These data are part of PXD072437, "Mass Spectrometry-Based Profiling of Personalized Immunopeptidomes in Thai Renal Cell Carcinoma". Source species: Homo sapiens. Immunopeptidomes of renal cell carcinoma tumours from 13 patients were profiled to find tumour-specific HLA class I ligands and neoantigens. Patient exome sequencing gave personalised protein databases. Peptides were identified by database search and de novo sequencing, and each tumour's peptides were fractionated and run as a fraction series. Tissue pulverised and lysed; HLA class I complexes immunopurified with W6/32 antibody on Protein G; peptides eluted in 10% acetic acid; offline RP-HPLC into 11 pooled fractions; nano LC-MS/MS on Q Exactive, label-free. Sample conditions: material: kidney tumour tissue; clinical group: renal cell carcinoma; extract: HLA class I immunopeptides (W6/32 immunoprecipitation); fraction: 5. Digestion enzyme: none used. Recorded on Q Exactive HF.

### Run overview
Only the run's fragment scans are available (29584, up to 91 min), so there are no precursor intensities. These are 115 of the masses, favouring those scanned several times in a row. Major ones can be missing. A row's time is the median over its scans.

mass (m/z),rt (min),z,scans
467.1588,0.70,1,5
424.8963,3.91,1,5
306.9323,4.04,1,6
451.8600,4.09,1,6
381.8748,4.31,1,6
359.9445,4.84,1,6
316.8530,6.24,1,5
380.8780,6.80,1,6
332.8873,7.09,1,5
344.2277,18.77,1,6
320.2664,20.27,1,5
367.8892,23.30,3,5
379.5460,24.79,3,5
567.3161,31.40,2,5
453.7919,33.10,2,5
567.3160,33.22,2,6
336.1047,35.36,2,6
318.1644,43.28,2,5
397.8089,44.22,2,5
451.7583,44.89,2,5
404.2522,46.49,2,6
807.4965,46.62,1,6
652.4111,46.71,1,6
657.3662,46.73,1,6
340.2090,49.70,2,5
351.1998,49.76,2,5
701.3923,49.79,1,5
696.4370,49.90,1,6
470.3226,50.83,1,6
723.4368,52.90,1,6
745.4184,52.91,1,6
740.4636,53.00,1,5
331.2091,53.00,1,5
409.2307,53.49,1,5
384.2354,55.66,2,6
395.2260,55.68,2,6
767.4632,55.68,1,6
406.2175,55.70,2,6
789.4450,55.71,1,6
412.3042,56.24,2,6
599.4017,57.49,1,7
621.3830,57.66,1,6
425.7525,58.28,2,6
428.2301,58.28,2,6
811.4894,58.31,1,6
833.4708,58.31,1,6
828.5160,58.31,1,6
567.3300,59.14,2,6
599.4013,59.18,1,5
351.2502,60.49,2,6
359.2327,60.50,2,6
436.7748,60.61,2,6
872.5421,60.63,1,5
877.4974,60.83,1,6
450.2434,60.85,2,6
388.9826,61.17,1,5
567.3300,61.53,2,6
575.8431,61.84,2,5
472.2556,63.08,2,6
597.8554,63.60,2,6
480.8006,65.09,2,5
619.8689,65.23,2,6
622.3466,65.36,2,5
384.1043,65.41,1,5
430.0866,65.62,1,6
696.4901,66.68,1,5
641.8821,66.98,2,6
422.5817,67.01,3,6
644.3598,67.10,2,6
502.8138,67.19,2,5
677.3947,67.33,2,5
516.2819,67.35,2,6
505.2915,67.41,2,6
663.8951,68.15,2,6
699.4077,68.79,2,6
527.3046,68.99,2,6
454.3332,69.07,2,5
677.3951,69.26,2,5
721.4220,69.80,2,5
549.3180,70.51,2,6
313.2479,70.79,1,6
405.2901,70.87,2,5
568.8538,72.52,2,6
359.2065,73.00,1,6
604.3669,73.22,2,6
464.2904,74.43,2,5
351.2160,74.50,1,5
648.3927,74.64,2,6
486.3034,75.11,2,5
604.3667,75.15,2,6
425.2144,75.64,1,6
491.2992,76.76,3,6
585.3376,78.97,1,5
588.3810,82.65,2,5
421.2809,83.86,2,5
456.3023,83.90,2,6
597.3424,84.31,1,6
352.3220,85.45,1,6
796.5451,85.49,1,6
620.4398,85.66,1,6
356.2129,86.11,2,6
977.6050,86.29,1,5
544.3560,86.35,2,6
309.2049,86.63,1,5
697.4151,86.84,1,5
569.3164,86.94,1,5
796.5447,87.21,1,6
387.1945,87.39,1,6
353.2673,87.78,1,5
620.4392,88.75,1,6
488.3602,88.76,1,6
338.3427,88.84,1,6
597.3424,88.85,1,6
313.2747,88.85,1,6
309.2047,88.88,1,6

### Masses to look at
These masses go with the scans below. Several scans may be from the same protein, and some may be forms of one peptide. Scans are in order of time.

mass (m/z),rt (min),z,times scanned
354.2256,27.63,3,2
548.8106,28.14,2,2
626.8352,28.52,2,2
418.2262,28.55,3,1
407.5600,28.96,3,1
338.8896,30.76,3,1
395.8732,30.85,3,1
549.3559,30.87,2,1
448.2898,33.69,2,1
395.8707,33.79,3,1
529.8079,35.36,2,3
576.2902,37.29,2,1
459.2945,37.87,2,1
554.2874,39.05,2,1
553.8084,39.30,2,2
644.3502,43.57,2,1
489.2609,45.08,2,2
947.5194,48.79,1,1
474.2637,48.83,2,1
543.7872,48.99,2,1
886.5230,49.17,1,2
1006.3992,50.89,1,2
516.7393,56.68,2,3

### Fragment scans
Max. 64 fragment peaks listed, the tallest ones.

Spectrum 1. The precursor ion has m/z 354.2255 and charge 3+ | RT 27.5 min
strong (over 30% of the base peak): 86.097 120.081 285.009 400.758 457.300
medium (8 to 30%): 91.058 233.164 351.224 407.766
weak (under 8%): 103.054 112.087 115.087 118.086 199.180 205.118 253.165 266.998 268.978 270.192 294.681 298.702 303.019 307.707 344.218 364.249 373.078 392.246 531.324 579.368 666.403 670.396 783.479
Interpretation: FIIRGLRSV
Confidence: 99%
Could also be: n/a
Peak identities:
m/z 86.097: immonium L/I
m/z 112.087: immonium R-NH3
m/z 118.086: y1
m/z 120.081: immonium F
m/z 205.118: y2
m/z 233.164: a2
m/z 270.192: int. IR
m/z 344.218: y6++
m/z 392.246: y7-NH3++
m/z 400.758: y7++
m/z 457.300: y8++
m/z 531.324: y5
m/z 670.396: y6-NH3
m/z 783.479: y7-NH3

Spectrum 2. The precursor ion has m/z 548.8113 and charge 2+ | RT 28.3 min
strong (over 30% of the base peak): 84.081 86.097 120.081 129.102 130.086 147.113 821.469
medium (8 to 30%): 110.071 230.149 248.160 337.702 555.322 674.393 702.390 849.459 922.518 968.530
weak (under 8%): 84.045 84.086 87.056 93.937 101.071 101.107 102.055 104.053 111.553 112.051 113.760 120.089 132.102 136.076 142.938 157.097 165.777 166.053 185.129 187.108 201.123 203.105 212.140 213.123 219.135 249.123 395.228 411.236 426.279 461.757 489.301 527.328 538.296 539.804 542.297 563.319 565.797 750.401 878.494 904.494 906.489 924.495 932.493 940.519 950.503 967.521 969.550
Interpretation: GVLREFFTK
Confidence: 99%
Could also be: n/a
Peak identities:
m/z 84.045: immonium E-H2O
m/z 84.081: immonium K-NH3
m/z 86.097: immonium L/I
m/z 101.107: immonium K
m/z 102.055: immonium E
m/z 120.081: immonium F
m/z 129.102: a2
m/z 130.086: y1-NH3
m/z 147.113: y1
m/z 157.097: b2
m/z 230.149: y2-H2O
m/z 248.160: y2
m/z 249.123: int. FT
m/z 395.228: y3
m/z 426.279: b4
m/z 461.757: y7-H2O++
m/z 527.328: a5
m/z 538.296: b5-NH3
m/z 539.804: precursor-H2O++
m/z 542.297: y4
m/z 555.322: b5
m/z 674.393: a6
m/z 702.390: b6
m/z 821.469: a7
m/z 849.459: b7
m/z 922.518: y7-H2O
m/z 932.493: b8-H2O
m/z 940.519: y7
m/z 950.503: b8

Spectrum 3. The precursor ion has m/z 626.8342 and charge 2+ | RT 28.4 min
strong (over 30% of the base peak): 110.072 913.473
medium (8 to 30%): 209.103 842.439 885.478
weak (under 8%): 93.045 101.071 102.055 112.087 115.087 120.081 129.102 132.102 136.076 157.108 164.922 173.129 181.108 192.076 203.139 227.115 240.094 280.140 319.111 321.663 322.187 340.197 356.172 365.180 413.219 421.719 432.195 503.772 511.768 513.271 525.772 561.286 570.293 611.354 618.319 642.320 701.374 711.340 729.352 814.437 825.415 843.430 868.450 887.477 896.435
Interpretation: RENIESLAHAL
Confidence: 99%
Could also be: n/a
Peak identities:
m/z 102.055: immonium E
m/z 110.072: immonium H
m/z 112.087: immonium R-NH3
m/z 132.102: y1
m/z 181.108: int. AH-CO
m/z 203.139: y2
m/z 209.103: int. AH
m/z 280.140: int. AHA
m/z 321.663: b5++
m/z 322.187: y3-H2O
m/z 340.197: y3
m/z 356.172: b6-H2O++
m/z 365.180: b6++
m/z 421.719: b7++
m/z 513.271: b4
m/z 525.772: b9++
m/z 561.286: b10++
m/z 611.354: y6
m/z 618.319: precursor-NH3++
m/z 642.320: b5
m/z 711.340: b6-H2O
m/z 729.352: b6
m/z 814.437: a7
m/z 825.415: b7-NH3
m/z 842.439: b7
m/z 885.478: a8
m/z 896.435: b8-NH3
m/z 913.473: b8

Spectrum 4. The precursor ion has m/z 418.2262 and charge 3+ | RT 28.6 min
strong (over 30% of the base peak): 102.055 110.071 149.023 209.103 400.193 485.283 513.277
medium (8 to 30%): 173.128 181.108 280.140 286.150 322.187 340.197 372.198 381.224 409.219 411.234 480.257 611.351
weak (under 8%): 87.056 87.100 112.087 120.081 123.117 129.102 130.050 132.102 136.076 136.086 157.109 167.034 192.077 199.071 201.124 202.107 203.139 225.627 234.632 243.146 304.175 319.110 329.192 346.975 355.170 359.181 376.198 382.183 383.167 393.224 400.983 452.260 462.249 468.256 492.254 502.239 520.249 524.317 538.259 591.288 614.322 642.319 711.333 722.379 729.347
The same neutral mass as scan 3, at another charge and at about the same time. The peaks in common include that scan's b4, b5, b6, y1, y2, y3 and y6.
Interpretation: RENIESLAHAL
Confidence: 99%
Could also be: n/a
Peak identities:
m/z 87.056: immonium N
m/z 102.055: immonium E
m/z 110.071: immonium H
m/z 112.087: immonium R-NH3
m/z 132.102: y1
m/z 173.128: int. SL-CO
m/z 181.108: int. AH-CO
m/z 201.124: int. SL
m/z 203.139: y2
m/z 209.103: int. AH
m/z 280.140: int. AHA
m/z 286.150: b2
m/z 322.187: y3-H2O
m/z 340.197: y3
m/z 372.198: a3
m/z 382.183: b3-H2O
m/z 383.167: b3-NH3
m/z 393.224: y4-H2O
m/z 400.193: b3
m/z 409.219: int. SLAH
m/z 411.234: y4
m/z 485.283: a4
m/z 513.277: b4
m/z 524.317: y5
m/z 611.351: y6
m/z 614.322: a5
m/z 642.319: b5
m/z 711.333: b6-H2O
m/z 722.379: y7-H2O
m/z 729.347: b6

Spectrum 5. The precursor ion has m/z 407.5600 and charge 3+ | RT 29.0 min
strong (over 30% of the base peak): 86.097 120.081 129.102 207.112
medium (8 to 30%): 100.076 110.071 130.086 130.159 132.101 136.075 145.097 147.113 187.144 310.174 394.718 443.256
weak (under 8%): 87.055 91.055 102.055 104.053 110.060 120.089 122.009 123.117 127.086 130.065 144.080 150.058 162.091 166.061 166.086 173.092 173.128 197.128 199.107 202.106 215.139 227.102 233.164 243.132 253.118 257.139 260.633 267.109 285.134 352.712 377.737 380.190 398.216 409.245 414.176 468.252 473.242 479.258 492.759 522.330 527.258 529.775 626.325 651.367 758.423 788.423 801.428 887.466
Interpretation: ATIFHELVYK
Confidence: 99%
Could also be: n/a
Peak identities:
m/z 86.097: immonium L/I
m/z 102.055: immonium E
m/z 110.071: immonium H
m/z 120.081: immonium F
m/z 129.102: y1-H2O
m/z 130.086: y1-NH3
m/z 136.075: immonium Y
m/z 145.097: a2
m/z 147.113: y1
m/z 173.092: b2
m/z 187.144: int. TI-CO
m/z 197.128: int. TI-H2O
m/z 215.139: int. TI
m/z 243.132: int. EL
m/z 257.139: int. FH-CO
m/z 267.109: int. HE
m/z 285.134: int. FH
m/z 310.174: y2
m/z 380.190: int. HEL
m/z 394.718: y6++
m/z 398.216: int. IFH
m/z 409.245: y3
m/z 414.176: int. FHE
m/z 468.252: y7++
m/z 479.258: int. HELV
m/z 522.330: y4
m/z 527.258: int. IFHE
m/z 651.367: y5
m/z 788.423: y6

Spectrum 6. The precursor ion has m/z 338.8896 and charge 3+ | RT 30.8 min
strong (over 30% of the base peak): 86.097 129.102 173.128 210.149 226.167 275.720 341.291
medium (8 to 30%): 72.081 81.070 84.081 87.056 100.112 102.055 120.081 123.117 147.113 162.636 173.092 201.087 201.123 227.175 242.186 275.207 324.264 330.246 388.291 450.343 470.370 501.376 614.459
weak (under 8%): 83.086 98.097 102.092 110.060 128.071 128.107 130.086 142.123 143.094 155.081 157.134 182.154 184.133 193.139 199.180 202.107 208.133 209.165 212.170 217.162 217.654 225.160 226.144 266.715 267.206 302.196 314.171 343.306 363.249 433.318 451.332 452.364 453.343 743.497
Interpretation: SLAEILLKK
Confidence: 98%
Could also be: n/a
Peak identities:
m/z 84.081: immonium K-NH3
m/z 86.097: immonium L/I
m/z 102.055: immonium E
m/z 129.102: y1-H2O
m/z 130.086: y1-NH3
m/z 147.113: y1
m/z 173.128: a2
m/z 201.123: b2
m/z 275.207: y2
m/z 314.171: int. LAE
m/z 363.249: y6-H2O++
m/z 388.291: y3
m/z 501.376: y4
m/z 614.459: y5
m/z 743.497: y6

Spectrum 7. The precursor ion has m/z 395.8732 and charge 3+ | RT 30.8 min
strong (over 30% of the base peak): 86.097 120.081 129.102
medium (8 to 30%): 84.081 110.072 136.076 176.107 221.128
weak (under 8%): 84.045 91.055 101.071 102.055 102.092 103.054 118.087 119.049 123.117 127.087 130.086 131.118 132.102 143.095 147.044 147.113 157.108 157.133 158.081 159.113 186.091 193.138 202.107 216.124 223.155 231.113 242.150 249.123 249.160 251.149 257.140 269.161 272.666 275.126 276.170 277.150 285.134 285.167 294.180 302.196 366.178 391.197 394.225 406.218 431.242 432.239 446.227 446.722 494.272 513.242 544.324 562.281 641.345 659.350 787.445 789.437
Interpretation: YLQEVFHHL
Confidence: 95%
Could also be: n/a
Peak identities:
m/z 84.045: immonium E-H2O
m/z 86.097: immonium L/I
m/z 101.071: immonium Q
m/z 102.055: immonium E
m/z 110.072: immonium H
m/z 120.081: immonium F
m/z 132.102: y1
m/z 136.076: immonium Y
m/z 242.150: int. LQ
m/z 249.160: a2
m/z 251.149: y2-H2O
m/z 257.140: int. FH-CO
m/z 269.161: y2
m/z 275.126: int. HH
m/z 277.150: b2
m/z 285.134: int. FH
m/z 391.197: y6++
m/z 406.218: y3
m/z 446.227: y7-H2O++
m/z 446.722: y7-NH3++
m/z 513.242: int. EVFH

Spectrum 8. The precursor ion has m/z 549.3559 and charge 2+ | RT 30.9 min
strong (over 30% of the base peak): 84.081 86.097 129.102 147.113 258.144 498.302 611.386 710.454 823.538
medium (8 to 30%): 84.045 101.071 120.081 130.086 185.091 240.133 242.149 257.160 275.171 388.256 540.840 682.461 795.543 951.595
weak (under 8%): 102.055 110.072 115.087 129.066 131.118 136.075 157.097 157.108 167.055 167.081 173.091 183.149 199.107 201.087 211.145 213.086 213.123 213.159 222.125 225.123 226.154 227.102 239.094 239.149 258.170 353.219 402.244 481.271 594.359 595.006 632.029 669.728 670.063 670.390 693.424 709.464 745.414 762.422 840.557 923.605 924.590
Interpretation: RIIDLVLQK
Confidence: 99%
Could also be: n/a
Peak identities:
m/z 84.045: immonium Q-NH3
m/z 84.081: immonium K-NH3
m/z 86.097: immonium L/I
m/z 101.071: immonium Q
m/z 129.102: y1-H2O
m/z 130.086: y1-NH3
m/z 147.113: y1
m/z 213.159: int. LV
m/z 242.149: int. LQ
m/z 257.160: y2-H2O
m/z 258.144: y2-NH3
m/z 275.171: y2
m/z 388.256: y3
m/z 481.271: b4-NH3
m/z 498.302: b4
m/z 540.840: precursor-NH3++
m/z 594.359: b5-NH3
m/z 611.386: b5
m/z 682.461: a6
m/z 693.424: b6-NH3
m/z 710.454: b6
m/z 795.543: a7
m/z 823.538: b7
m/z 923.605: a8
m/z 951.595: b8

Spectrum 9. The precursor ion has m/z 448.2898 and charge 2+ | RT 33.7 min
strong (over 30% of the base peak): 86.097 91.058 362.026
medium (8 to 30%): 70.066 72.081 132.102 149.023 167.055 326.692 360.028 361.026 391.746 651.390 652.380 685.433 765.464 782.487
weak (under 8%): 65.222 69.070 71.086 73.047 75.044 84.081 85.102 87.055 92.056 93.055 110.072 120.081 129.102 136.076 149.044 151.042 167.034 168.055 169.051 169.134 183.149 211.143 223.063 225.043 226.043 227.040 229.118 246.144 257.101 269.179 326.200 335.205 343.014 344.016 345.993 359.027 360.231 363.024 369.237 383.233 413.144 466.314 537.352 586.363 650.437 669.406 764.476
Interpretation: LPVRLANI
Confidence: 90%
Could also be: n/a
Peak identities:
m/z 70.066: immonium P
m/z 72.081: immonium V
m/z 86.097: immonium L/I
m/z 87.055: immonium N
m/z 132.102: y1
m/z 183.149: a2
m/z 211.143: b2
m/z 229.118: y2-NH3
m/z 246.144: y2
m/z 383.233: y7-NH3++
m/z 391.746: y7++
m/z 466.314: b4
m/z 537.352: int. PVRLA
m/z 586.363: y5
m/z 650.437: b6
m/z 651.390: int. PVRLAN
m/z 685.433: y6
m/z 764.476: b7
m/z 765.464: y7-NH3
m/z 782.487: y7

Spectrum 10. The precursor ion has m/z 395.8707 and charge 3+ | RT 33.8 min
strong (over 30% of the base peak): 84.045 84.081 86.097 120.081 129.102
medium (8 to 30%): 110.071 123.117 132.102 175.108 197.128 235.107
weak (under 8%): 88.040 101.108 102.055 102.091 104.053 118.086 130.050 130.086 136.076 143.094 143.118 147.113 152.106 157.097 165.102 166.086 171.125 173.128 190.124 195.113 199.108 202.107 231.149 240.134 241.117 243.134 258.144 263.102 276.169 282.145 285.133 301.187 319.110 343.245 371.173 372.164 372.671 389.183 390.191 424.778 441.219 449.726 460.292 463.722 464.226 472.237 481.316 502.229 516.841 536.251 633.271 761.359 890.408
Interpretation: KEMFKDFQL
Confidence: 99%
Could also be: n/a
Peak identities:
m/z 84.045: immonium E-H2O
m/z 84.081: immonium K-NH3
m/z 86.097: immonium L/I
m/z 88.040: immonium D
m/z 101.108: a1
m/z 102.055: immonium E
m/z 104.053: immonium M
m/z 120.081: immonium F
m/z 132.102: y1
m/z 235.107: int. DF-CO
m/z 240.134: b2-H2O
m/z 241.117: b2-NH3
m/z 243.134: y2-NH3
m/z 258.144: b2
m/z 263.102: int. DF
m/z 276.169: int. FK
m/z 371.173: b3-H2O
m/z 389.183: b3
m/z 390.191: b6++
m/z 463.722: b7++
m/z 464.226: b7++ iso1
m/z 536.251: b4
m/z 761.359: b6-H2O

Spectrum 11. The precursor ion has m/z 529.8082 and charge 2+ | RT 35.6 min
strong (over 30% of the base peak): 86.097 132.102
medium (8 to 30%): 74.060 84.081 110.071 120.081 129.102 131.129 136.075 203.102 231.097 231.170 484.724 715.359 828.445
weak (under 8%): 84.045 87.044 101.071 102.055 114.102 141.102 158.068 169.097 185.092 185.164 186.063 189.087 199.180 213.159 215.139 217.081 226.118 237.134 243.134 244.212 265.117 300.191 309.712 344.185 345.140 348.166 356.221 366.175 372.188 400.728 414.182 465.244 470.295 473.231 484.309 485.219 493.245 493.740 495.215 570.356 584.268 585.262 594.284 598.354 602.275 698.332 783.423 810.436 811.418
Interpretation: TENKELLVL
Confidence: 99%
Could also be: n/a
Peak identities:
m/z 74.060: a1
m/z 84.045: immonium E-H2O
m/z 84.081: immonium K-NH3
m/z 86.097: immonium L/I
m/z 102.055: immonium E
m/z 132.102: y1
m/z 203.102: a2
m/z 213.159: y2-H2O
m/z 215.139: int. EL-CO
m/z 231.097: b2
m/z 231.170: y2
m/z 243.134: int. EL
m/z 345.140: b3
m/z 372.188: int. ENK
m/z 473.231: b4
m/z 484.309: int. KELL
m/z 584.268: b5-H2O
m/z 602.275: b5
m/z 698.332: b6-NH3
m/z 715.359: b6
m/z 810.436: b7-H2O
m/z 811.418: b7-NH3
m/z 828.445: b7

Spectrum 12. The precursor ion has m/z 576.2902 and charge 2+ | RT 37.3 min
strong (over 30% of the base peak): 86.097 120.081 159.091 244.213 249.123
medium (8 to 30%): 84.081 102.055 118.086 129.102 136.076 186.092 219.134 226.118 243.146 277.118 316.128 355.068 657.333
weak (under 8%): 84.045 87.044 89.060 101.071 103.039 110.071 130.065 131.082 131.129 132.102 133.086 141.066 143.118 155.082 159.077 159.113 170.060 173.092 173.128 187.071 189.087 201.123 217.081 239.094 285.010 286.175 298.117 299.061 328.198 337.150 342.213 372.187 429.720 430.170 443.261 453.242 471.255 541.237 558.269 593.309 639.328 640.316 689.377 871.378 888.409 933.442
Interpretation: FEWENKVTV
Confidence: 90%
Could also be: n/a
Peak identities:
m/z 84.045: immonium E-H2O
m/z 84.081: immonium K-NH3
m/z 102.055: immonium E
m/z 118.086: y1
m/z 120.081: immonium F
m/z 159.091: immonium W
m/z 201.123: y2-H2O
m/z 219.134: y2
m/z 249.123: a2
m/z 277.118: b2
m/z 342.213: int. NKV
m/z 372.187: int. ENK
m/z 429.720: y7-NH3++
m/z 430.170: int. WEN
m/z 443.261: int. NKVT
m/z 471.255: int. ENKV
m/z 558.269: int. WENK
m/z 689.377: y6
m/z 933.442: b7

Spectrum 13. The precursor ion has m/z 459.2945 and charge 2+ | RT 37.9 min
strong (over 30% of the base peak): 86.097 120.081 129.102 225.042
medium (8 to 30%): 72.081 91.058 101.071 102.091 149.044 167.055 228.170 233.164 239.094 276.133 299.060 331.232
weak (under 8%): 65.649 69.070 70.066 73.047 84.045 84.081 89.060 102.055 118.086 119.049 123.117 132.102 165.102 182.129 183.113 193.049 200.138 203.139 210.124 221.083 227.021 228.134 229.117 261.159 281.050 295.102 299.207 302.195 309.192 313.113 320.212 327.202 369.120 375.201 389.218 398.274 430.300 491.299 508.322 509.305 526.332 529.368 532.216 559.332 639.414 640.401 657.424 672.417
Interpretation: IFQVVKAL
Confidence: 99%
Could also be: n/a
Peak identities:
m/z 72.081: immonium V
m/z 84.045: immonium Q-NH3
m/z 84.081: immonium K-NH3
m/z 86.097: immonium L/I
m/z 101.071: immonium Q
m/z 120.081: immonium F
m/z 132.102: y1
m/z 203.139: y2
m/z 233.164: a2
m/z 261.159: b2
m/z 299.207: int. VKA
m/z 327.202: int. QVV
m/z 331.232: y3
m/z 375.201: int. FQV
m/z 389.218: b3
m/z 398.274: int. VVKA
m/z 430.300: y4
m/z 529.368: y5
m/z 640.401: y6-NH3
m/z 657.424: y6

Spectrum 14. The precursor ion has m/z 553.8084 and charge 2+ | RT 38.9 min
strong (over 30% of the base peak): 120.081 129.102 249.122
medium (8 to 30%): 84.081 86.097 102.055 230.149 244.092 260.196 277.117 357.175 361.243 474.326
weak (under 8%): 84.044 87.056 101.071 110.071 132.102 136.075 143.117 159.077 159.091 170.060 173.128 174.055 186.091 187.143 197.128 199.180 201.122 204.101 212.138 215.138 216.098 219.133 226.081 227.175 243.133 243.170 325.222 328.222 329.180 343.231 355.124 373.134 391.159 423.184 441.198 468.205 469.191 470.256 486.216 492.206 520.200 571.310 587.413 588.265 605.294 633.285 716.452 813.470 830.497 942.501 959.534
Interpretation: FENELITKL
Confidence: 50%
Could also be: FENEIITKL (50%)
Peak identities, assuming the first:
m/z 84.044: immonium E-H2O
m/z 84.081: immonium K-NH3
m/z 86.097: immonium L/I
m/z 87.056: immonium N
m/z 102.055: immonium E
m/z 120.081: immonium F
m/z 132.102: y1
m/z 187.143: int. IT-CO
m/z 197.128: int. IT-H2O
m/z 199.180: int. LI-CO
m/z 212.138: int. TK-H2O
m/z 215.138: int. IT
m/z 216.098: int. EN-CO
m/z 226.081: int. EN-H2O
m/z 227.175: int. LI
m/z 230.149: int. TK
m/z 243.133: int. EL
m/z 243.170: y2-NH3
m/z 244.092: int. EN
m/z 249.122: a2
m/z 260.196: y2
m/z 277.117: b2
m/z 328.222: int. LIT
m/z 343.231: y3-H2O
m/z 355.124: int. ENE-H2O
m/z 357.175: int. NEL
m/z 361.243: y3
m/z 373.134: int. ENE
m/z 391.159: b3
m/z 470.256: int. NELI
m/z 474.326: y4
m/z 486.216: int. ENEL
m/z 492.206: a4
m/z 520.200: b4
m/z 587.413: y5
m/z 605.294: a5
m/z 633.285: b5
m/z 716.452: y6
m/z 813.470: y7-NH3
m/z 830.497: y7
m/z 942.501: y8-NH3
m/z 959.534: y8

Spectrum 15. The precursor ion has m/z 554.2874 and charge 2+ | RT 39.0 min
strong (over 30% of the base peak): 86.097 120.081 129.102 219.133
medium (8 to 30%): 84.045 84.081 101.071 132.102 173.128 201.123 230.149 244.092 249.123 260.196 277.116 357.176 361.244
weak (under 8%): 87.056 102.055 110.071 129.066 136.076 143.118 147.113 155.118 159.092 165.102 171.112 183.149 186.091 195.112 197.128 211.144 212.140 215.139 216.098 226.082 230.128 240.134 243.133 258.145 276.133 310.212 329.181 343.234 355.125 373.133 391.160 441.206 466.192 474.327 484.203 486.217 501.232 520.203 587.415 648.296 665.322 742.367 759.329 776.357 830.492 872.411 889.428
Interpretation: KEDQFQLSL
Confidence: 99%
Could also be: n/a
Peak identities:
m/z 84.045: immonium E-H2O
m/z 84.081: immonium K-NH3
m/z 86.097: immonium L/I
m/z 101.071: immonium Q
m/z 102.055: immonium E
m/z 120.081: immonium F
m/z 132.102: y1
m/z 201.123: y2-H2O
m/z 216.098: int. DQ-CO
m/z 219.133: y2
m/z 230.149: a2
m/z 240.134: b2-H2O
m/z 244.092: int. DQ
m/z 258.145: b2
m/z 276.133: int. QF
m/z 329.181: int. QLS
m/z 355.125: int. EDQ-H2O
m/z 373.133: int. EDQ
m/z 391.160: int. DQF
m/z 484.203: b4-NH3
m/z 501.232: b4
m/z 520.203: int. EDQF
m/z 648.296: b5
m/z 759.329: b6-NH3
m/z 776.357: b6
m/z 872.411: b7-NH3

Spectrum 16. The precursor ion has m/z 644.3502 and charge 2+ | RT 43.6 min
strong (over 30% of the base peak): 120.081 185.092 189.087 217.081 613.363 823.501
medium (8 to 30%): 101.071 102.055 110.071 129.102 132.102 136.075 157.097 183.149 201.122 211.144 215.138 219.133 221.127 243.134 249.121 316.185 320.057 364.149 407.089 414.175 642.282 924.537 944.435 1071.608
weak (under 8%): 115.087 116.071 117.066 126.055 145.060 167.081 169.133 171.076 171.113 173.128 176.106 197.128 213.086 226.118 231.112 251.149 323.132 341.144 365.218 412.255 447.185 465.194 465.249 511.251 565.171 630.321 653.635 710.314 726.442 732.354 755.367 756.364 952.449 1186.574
Interpretation: SEFTPLPREVL
Confidence: 99%
Could also be: n/a
Peak identities:
m/z 102.055: immonium E
m/z 120.081: immonium F
m/z 132.102: y1
m/z 183.149: int. PL-CO
m/z 189.087: a2
m/z 211.144: int. PL
m/z 217.081: b2
m/z 221.127: int. FT-CO
m/z 231.112: int. FT-H2O
m/z 249.121: int. FT
m/z 364.149: b3
m/z 412.255: y7++
m/z 447.185: b4-H2O
m/z 465.194: b4
m/z 613.363: y5
m/z 726.442: y6
m/z 823.501: y7
m/z 924.537: y8
m/z 1071.608: y9

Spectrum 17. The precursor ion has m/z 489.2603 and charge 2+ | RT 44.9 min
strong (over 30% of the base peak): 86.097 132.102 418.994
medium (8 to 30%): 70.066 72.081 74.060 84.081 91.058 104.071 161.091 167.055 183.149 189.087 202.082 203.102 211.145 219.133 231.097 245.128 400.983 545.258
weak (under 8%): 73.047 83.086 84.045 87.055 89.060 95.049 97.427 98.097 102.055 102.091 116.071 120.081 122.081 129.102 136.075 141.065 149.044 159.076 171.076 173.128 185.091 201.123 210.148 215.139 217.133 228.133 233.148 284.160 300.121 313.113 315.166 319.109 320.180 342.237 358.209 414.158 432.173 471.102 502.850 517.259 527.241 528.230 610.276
Interpretation: TESNLITSL
Confidence: 99%
Could also be: n/a
Peak identities:
m/z 74.060: a1
m/z 84.045: immonium E-H2O
m/z 86.097: immonium L/I
m/z 87.055: immonium N
m/z 102.055: immonium E
m/z 132.102: y1
m/z 201.123: y2-H2O
m/z 203.102: a2
m/z 219.133: y2
m/z 231.097: b2
m/z 300.121: b3-H2O
m/z 315.166: int. SNL
m/z 320.180: y3
m/z 414.158: b4-H2O
m/z 432.173: b4
m/z 517.259: a5
m/z 527.241: b5-H2O
m/z 528.230: b5-NH3
m/z 545.258: b5

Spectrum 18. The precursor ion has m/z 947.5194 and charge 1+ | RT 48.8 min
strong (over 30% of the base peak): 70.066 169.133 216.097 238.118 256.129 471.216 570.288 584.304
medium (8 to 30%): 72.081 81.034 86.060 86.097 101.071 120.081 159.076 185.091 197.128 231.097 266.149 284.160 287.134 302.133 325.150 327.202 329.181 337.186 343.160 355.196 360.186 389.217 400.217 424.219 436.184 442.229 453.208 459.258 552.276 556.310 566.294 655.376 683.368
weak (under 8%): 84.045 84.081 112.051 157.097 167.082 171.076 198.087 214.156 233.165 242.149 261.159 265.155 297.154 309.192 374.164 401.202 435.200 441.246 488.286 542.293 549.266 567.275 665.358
Interpretation: VPSASQLFV
Confidence: 99%
Could also be: n/a
Peak identities:
m/z 70.066: immonium P
m/z 72.081: immonium V
m/z 84.045: immonium Q-NH3
m/z 86.097: immonium L/I
m/z 101.071: immonium Q
m/z 120.081: immonium F
m/z 169.133: a2
m/z 197.128: b2
m/z 238.118: int. PSA-H2O
m/z 256.129: int. PSA
m/z 265.155: y2
m/z 284.160: b3
m/z 287.134: int. ASQ
m/z 327.202: a4
m/z 329.181: int. SQL
m/z 337.186: b4-H2O
m/z 343.160: int. PSAS
m/z 355.196: b4
m/z 374.164: int. SASQ
m/z 389.217: int. QLF
m/z 400.217: int. ASQL
m/z 424.219: b5-H2O
m/z 442.229: b5
m/z 471.216: int. PSASQ
m/z 488.286: y4-H2O
m/z 542.293: a6
m/z 552.276: b6-H2O
m/z 570.288: b6
m/z 584.304: int. PSASQL
m/z 655.376: a7
m/z 665.358: b7-H2O
m/z 683.368: b7

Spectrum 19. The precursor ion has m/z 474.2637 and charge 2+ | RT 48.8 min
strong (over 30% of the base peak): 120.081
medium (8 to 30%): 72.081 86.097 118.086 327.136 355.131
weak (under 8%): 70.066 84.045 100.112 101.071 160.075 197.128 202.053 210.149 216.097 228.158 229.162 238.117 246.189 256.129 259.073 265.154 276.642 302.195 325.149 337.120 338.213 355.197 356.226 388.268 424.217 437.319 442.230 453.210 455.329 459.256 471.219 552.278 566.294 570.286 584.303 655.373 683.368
Same neutral mass as scan 18, at another charge and at about the same time. Recurring here: that scan's b2, b4, b5, b6, b7 and y2.
Interpretation: VPSASQLFV
Confidence: 99%
Could also be: n/a
Peak identities:
m/z 70.066: immonium P
m/z 72.081: immonium V
m/z 84.045: immonium Q-NH3
m/z 86.097: immonium L/I
m/z 101.071: immonium Q
m/z 118.086: y1
m/z 120.081: immonium F
m/z 197.128: b2
m/z 216.097: int. SQ
m/z 238.117: int. PSA-H2O
m/z 256.129: int. PSA
m/z 265.154: y2
m/z 355.197: b4
m/z 424.217: b5-H2O
m/z 442.230: b5
m/z 471.219: int. PSASQ
m/z 552.278: b6-H2O
m/z 570.286: b6
m/z 584.303: int. PSASQL
m/z 655.373: a7
m/z 683.368: b7

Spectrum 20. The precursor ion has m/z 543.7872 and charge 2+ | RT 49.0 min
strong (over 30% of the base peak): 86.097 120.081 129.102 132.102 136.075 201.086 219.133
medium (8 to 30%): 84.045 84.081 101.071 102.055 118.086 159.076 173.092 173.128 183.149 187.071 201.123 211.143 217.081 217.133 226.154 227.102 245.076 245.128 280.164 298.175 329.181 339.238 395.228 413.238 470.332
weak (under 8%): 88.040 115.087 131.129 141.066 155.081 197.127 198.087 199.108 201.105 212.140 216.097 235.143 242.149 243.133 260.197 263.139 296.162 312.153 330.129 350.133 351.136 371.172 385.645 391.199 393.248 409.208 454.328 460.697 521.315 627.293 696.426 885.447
Interpretation: AEEPLSIQSL
Confidence: 98%
Could also be: n/a
Peak identities:
m/z 84.045: immonium E-H2O
m/z 86.097: immonium L/I
m/z 101.071: immonium Q
m/z 102.055: immonium E
m/z 132.102: y1
m/z 173.092: a2
m/z 201.086: b2
m/z 201.123: y2-H2O
m/z 219.133: y2
m/z 280.164: int. PLS-H2O
m/z 298.175: int. PLS
m/z 329.181: y3-H2O
m/z 330.129: b3
m/z 627.293: b6

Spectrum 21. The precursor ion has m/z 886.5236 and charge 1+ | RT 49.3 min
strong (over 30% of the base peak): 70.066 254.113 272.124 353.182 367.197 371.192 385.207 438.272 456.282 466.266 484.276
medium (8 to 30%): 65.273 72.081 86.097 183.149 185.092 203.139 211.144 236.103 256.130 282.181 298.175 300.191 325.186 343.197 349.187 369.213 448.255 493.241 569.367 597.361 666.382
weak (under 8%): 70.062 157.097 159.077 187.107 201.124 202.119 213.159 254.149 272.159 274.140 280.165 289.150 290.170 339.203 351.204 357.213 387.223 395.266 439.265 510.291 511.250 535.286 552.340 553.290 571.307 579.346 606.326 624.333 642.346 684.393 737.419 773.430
Interpretation: LPSSVISAI
Confidence: 98%
Could also be: n/a
Peak identities:
m/z 70.066: immonium P
m/z 72.081: immonium V
m/z 86.097: immonium L/I
m/z 157.097: int. PS-CO
m/z 159.077: int. SA
m/z 183.149: a2
m/z 185.092: int. PS
m/z 187.107: int. SV
m/z 201.124: int. IS
m/z 203.139: y2
m/z 211.144: b2
m/z 213.159: int. VI
m/z 254.113: int. PSS-H2O
m/z 256.130: int. SSV-H2O
m/z 272.124: int. PSS
m/z 272.159: y3-H2O
m/z 274.140: int. SSV
m/z 282.181: int. SVI-H2O
m/z 290.170: y3
m/z 298.175: b3
m/z 300.191: int. SVI
m/z 357.213: a4
m/z 367.197: b4-H2O
m/z 371.192: int. PSSV
m/z 385.207: b4
m/z 387.223: int. SSVI
m/z 456.282: a5
m/z 466.266: b5-H2O
m/z 484.276: b5
m/z 569.367: a6
m/z 571.307: int. PSSVIS
m/z 579.346: b6-H2O
m/z 597.361: b6
m/z 666.382: b7-H2O
m/z 684.393: b7
m/z 737.419: b8-H2O

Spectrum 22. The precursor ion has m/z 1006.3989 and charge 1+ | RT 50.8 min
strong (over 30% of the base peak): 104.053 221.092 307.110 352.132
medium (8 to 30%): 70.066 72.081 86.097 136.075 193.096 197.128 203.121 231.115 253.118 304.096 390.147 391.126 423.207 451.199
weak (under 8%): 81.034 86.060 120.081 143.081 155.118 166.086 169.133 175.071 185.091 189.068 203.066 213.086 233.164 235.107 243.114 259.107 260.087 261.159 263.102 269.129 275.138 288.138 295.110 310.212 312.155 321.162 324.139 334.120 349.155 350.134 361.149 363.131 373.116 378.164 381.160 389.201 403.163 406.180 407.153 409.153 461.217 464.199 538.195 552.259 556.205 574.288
Interpretation: GYMVMGDSF
Confidence: 99%
Could also be: n/a
Peak identities:
m/z 72.081: immonium V
m/z 104.053: immonium M
m/z 120.081: immonium F
m/z 136.075: immonium Y
m/z 166.086: y1
m/z 175.071: int. DS-CO
m/z 189.068: int. MG
m/z 193.096: a2
m/z 203.066: int. DS
m/z 203.121: int. MV-CO
m/z 221.092: b2
m/z 231.115: int. MV
m/z 235.107: y2-H2O
m/z 253.118: y2
m/z 260.087: int. GDS
m/z 288.138: int. VMG
m/z 295.110: int. YM
m/z 304.096: int. MGD
m/z 324.139: a3
m/z 350.134: y3-H2O
m/z 352.132: b3
m/z 391.126: int. MGDS
m/z 403.163: int. VMGD
m/z 407.153: y4-H2O
m/z 423.207: a4
m/z 451.199: b4
m/z 538.195: y5-H2O
m/z 556.205: y5

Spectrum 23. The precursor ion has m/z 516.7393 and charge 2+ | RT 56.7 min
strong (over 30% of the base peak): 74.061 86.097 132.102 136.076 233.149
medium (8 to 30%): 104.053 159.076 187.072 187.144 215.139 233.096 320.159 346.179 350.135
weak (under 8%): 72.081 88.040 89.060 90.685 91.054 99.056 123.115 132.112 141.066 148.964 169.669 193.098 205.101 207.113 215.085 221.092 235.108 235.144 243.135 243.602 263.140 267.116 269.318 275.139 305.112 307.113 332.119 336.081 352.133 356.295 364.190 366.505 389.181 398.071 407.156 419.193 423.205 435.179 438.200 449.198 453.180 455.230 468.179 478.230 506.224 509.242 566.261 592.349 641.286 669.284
Interpretation: DAYVGYMTI
Confidence: 99%
Could also be: n/a
Peak identities:
m/z 72.081: immonium V
m/z 74.061: immonium T
m/z 86.097: immonium L/I
m/z 88.040: a1
m/z 104.053: immonium M
m/z 132.102: y1
m/z 136.076: immonium Y
m/z 159.076: a2
m/z 187.072: b2
m/z 193.098: int. GY-CO
m/z 205.101: int. MT-CO
m/z 207.113: int. AY-CO
m/z 215.085: int. MT-H2O
m/z 215.139: y2-H2O
m/z 221.092: int. GY
m/z 233.096: int. MT
m/z 233.149: y2
m/z 235.108: int. AY
m/z 235.144: int. YV-CO
m/z 263.140: int. YV
m/z 320.159: int. YVG
m/z 346.179: y3-H2O
m/z 350.135: b3
m/z 352.133: int. GYM
m/z 364.190: y3
m/z 449.198: b4
m/z 453.180: int. GYMT
m/z 478.230: a5
m/z 506.224: b5
m/z 509.242: y4-H2O
m/z 566.261: y5-H2O
m/z 669.284: b6

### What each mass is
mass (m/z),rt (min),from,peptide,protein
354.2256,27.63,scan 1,FIIRGLRSV,HLA-DQA1
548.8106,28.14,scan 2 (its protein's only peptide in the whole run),GVLREFFTK,FARSA (rests on one peptide)
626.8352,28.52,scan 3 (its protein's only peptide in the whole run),RENIESLAHAL,RAD50 (rests on one peptide)
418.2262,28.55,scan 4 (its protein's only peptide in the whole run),RENIESLAHAL,RAD50 (rests on one peptide)
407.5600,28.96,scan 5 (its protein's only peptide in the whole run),ATIFHELVYK,TBK1 (rests on one peptide)
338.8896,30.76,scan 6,SLAEILLKK,IPO8 (or a close relative)
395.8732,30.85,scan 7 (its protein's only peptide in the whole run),YLQEVFHHL,EFCC1 (rests on one peptide)
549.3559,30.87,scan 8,RIIDLVLQK,IPO8
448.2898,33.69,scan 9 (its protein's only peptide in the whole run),LPVRLANI,PDK2 (or a close relative) (rests on one peptide)
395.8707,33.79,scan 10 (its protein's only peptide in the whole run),KEMFKDFQL,DAB2 (rests on one peptide)
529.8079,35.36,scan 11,TENKELLVL,BBS1
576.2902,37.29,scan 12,FEWENKVTV,COPB1
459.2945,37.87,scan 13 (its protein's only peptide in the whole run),IFQVVKAL,PTPRC (rests on one peptide)
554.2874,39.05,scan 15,KEDQFQLSL,COPB1
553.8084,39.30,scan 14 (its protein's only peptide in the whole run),FENELITKL (I or L uncertain),DOCK5 (or a close relative) (rests on one peptide)
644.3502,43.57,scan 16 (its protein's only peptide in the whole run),SEFTPLPREVL,SLC25A46 (rests on one peptide)
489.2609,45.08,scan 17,TESNLITSL,FHIP2B
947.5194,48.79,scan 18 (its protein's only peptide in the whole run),VPSASQLFV,SHKBP1 (rests on one peptide)
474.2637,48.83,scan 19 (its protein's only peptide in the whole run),VPSASQLFV,SHKBP1 (rests on one peptide)
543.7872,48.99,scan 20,AEEPLSIQSL,BBS1
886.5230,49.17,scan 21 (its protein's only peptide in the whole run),LPSSVISAI,RNF213 (rests on one peptide)
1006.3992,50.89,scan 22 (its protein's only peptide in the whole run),GYMVMGDSF,SEC23B (or a close relative) (rests on one peptide)
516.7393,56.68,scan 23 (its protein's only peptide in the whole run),DAYVGYMTI,FBXO11 (rests on one peptide)

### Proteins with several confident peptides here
- Scans 6 and 8: 2 peptides of Importin-8 (IPO8, O15397). These scans cover residues 439-447 and 638-646 of its 1037 residues. 1 of the peptides could also come from a close relative.
- Scans 11 and 20: 2 peptides of BBSome complex member BBS1 (BBS1, Q8NFJ9). These scans cover residues 163-172 and 223-231 of its 593 residues.
- Scans 12 and 15: 2 peptides of Coatomer subunit beta (COPB1, P53618). These scans cover residues 685-693 and 847-855 of its 953 residues.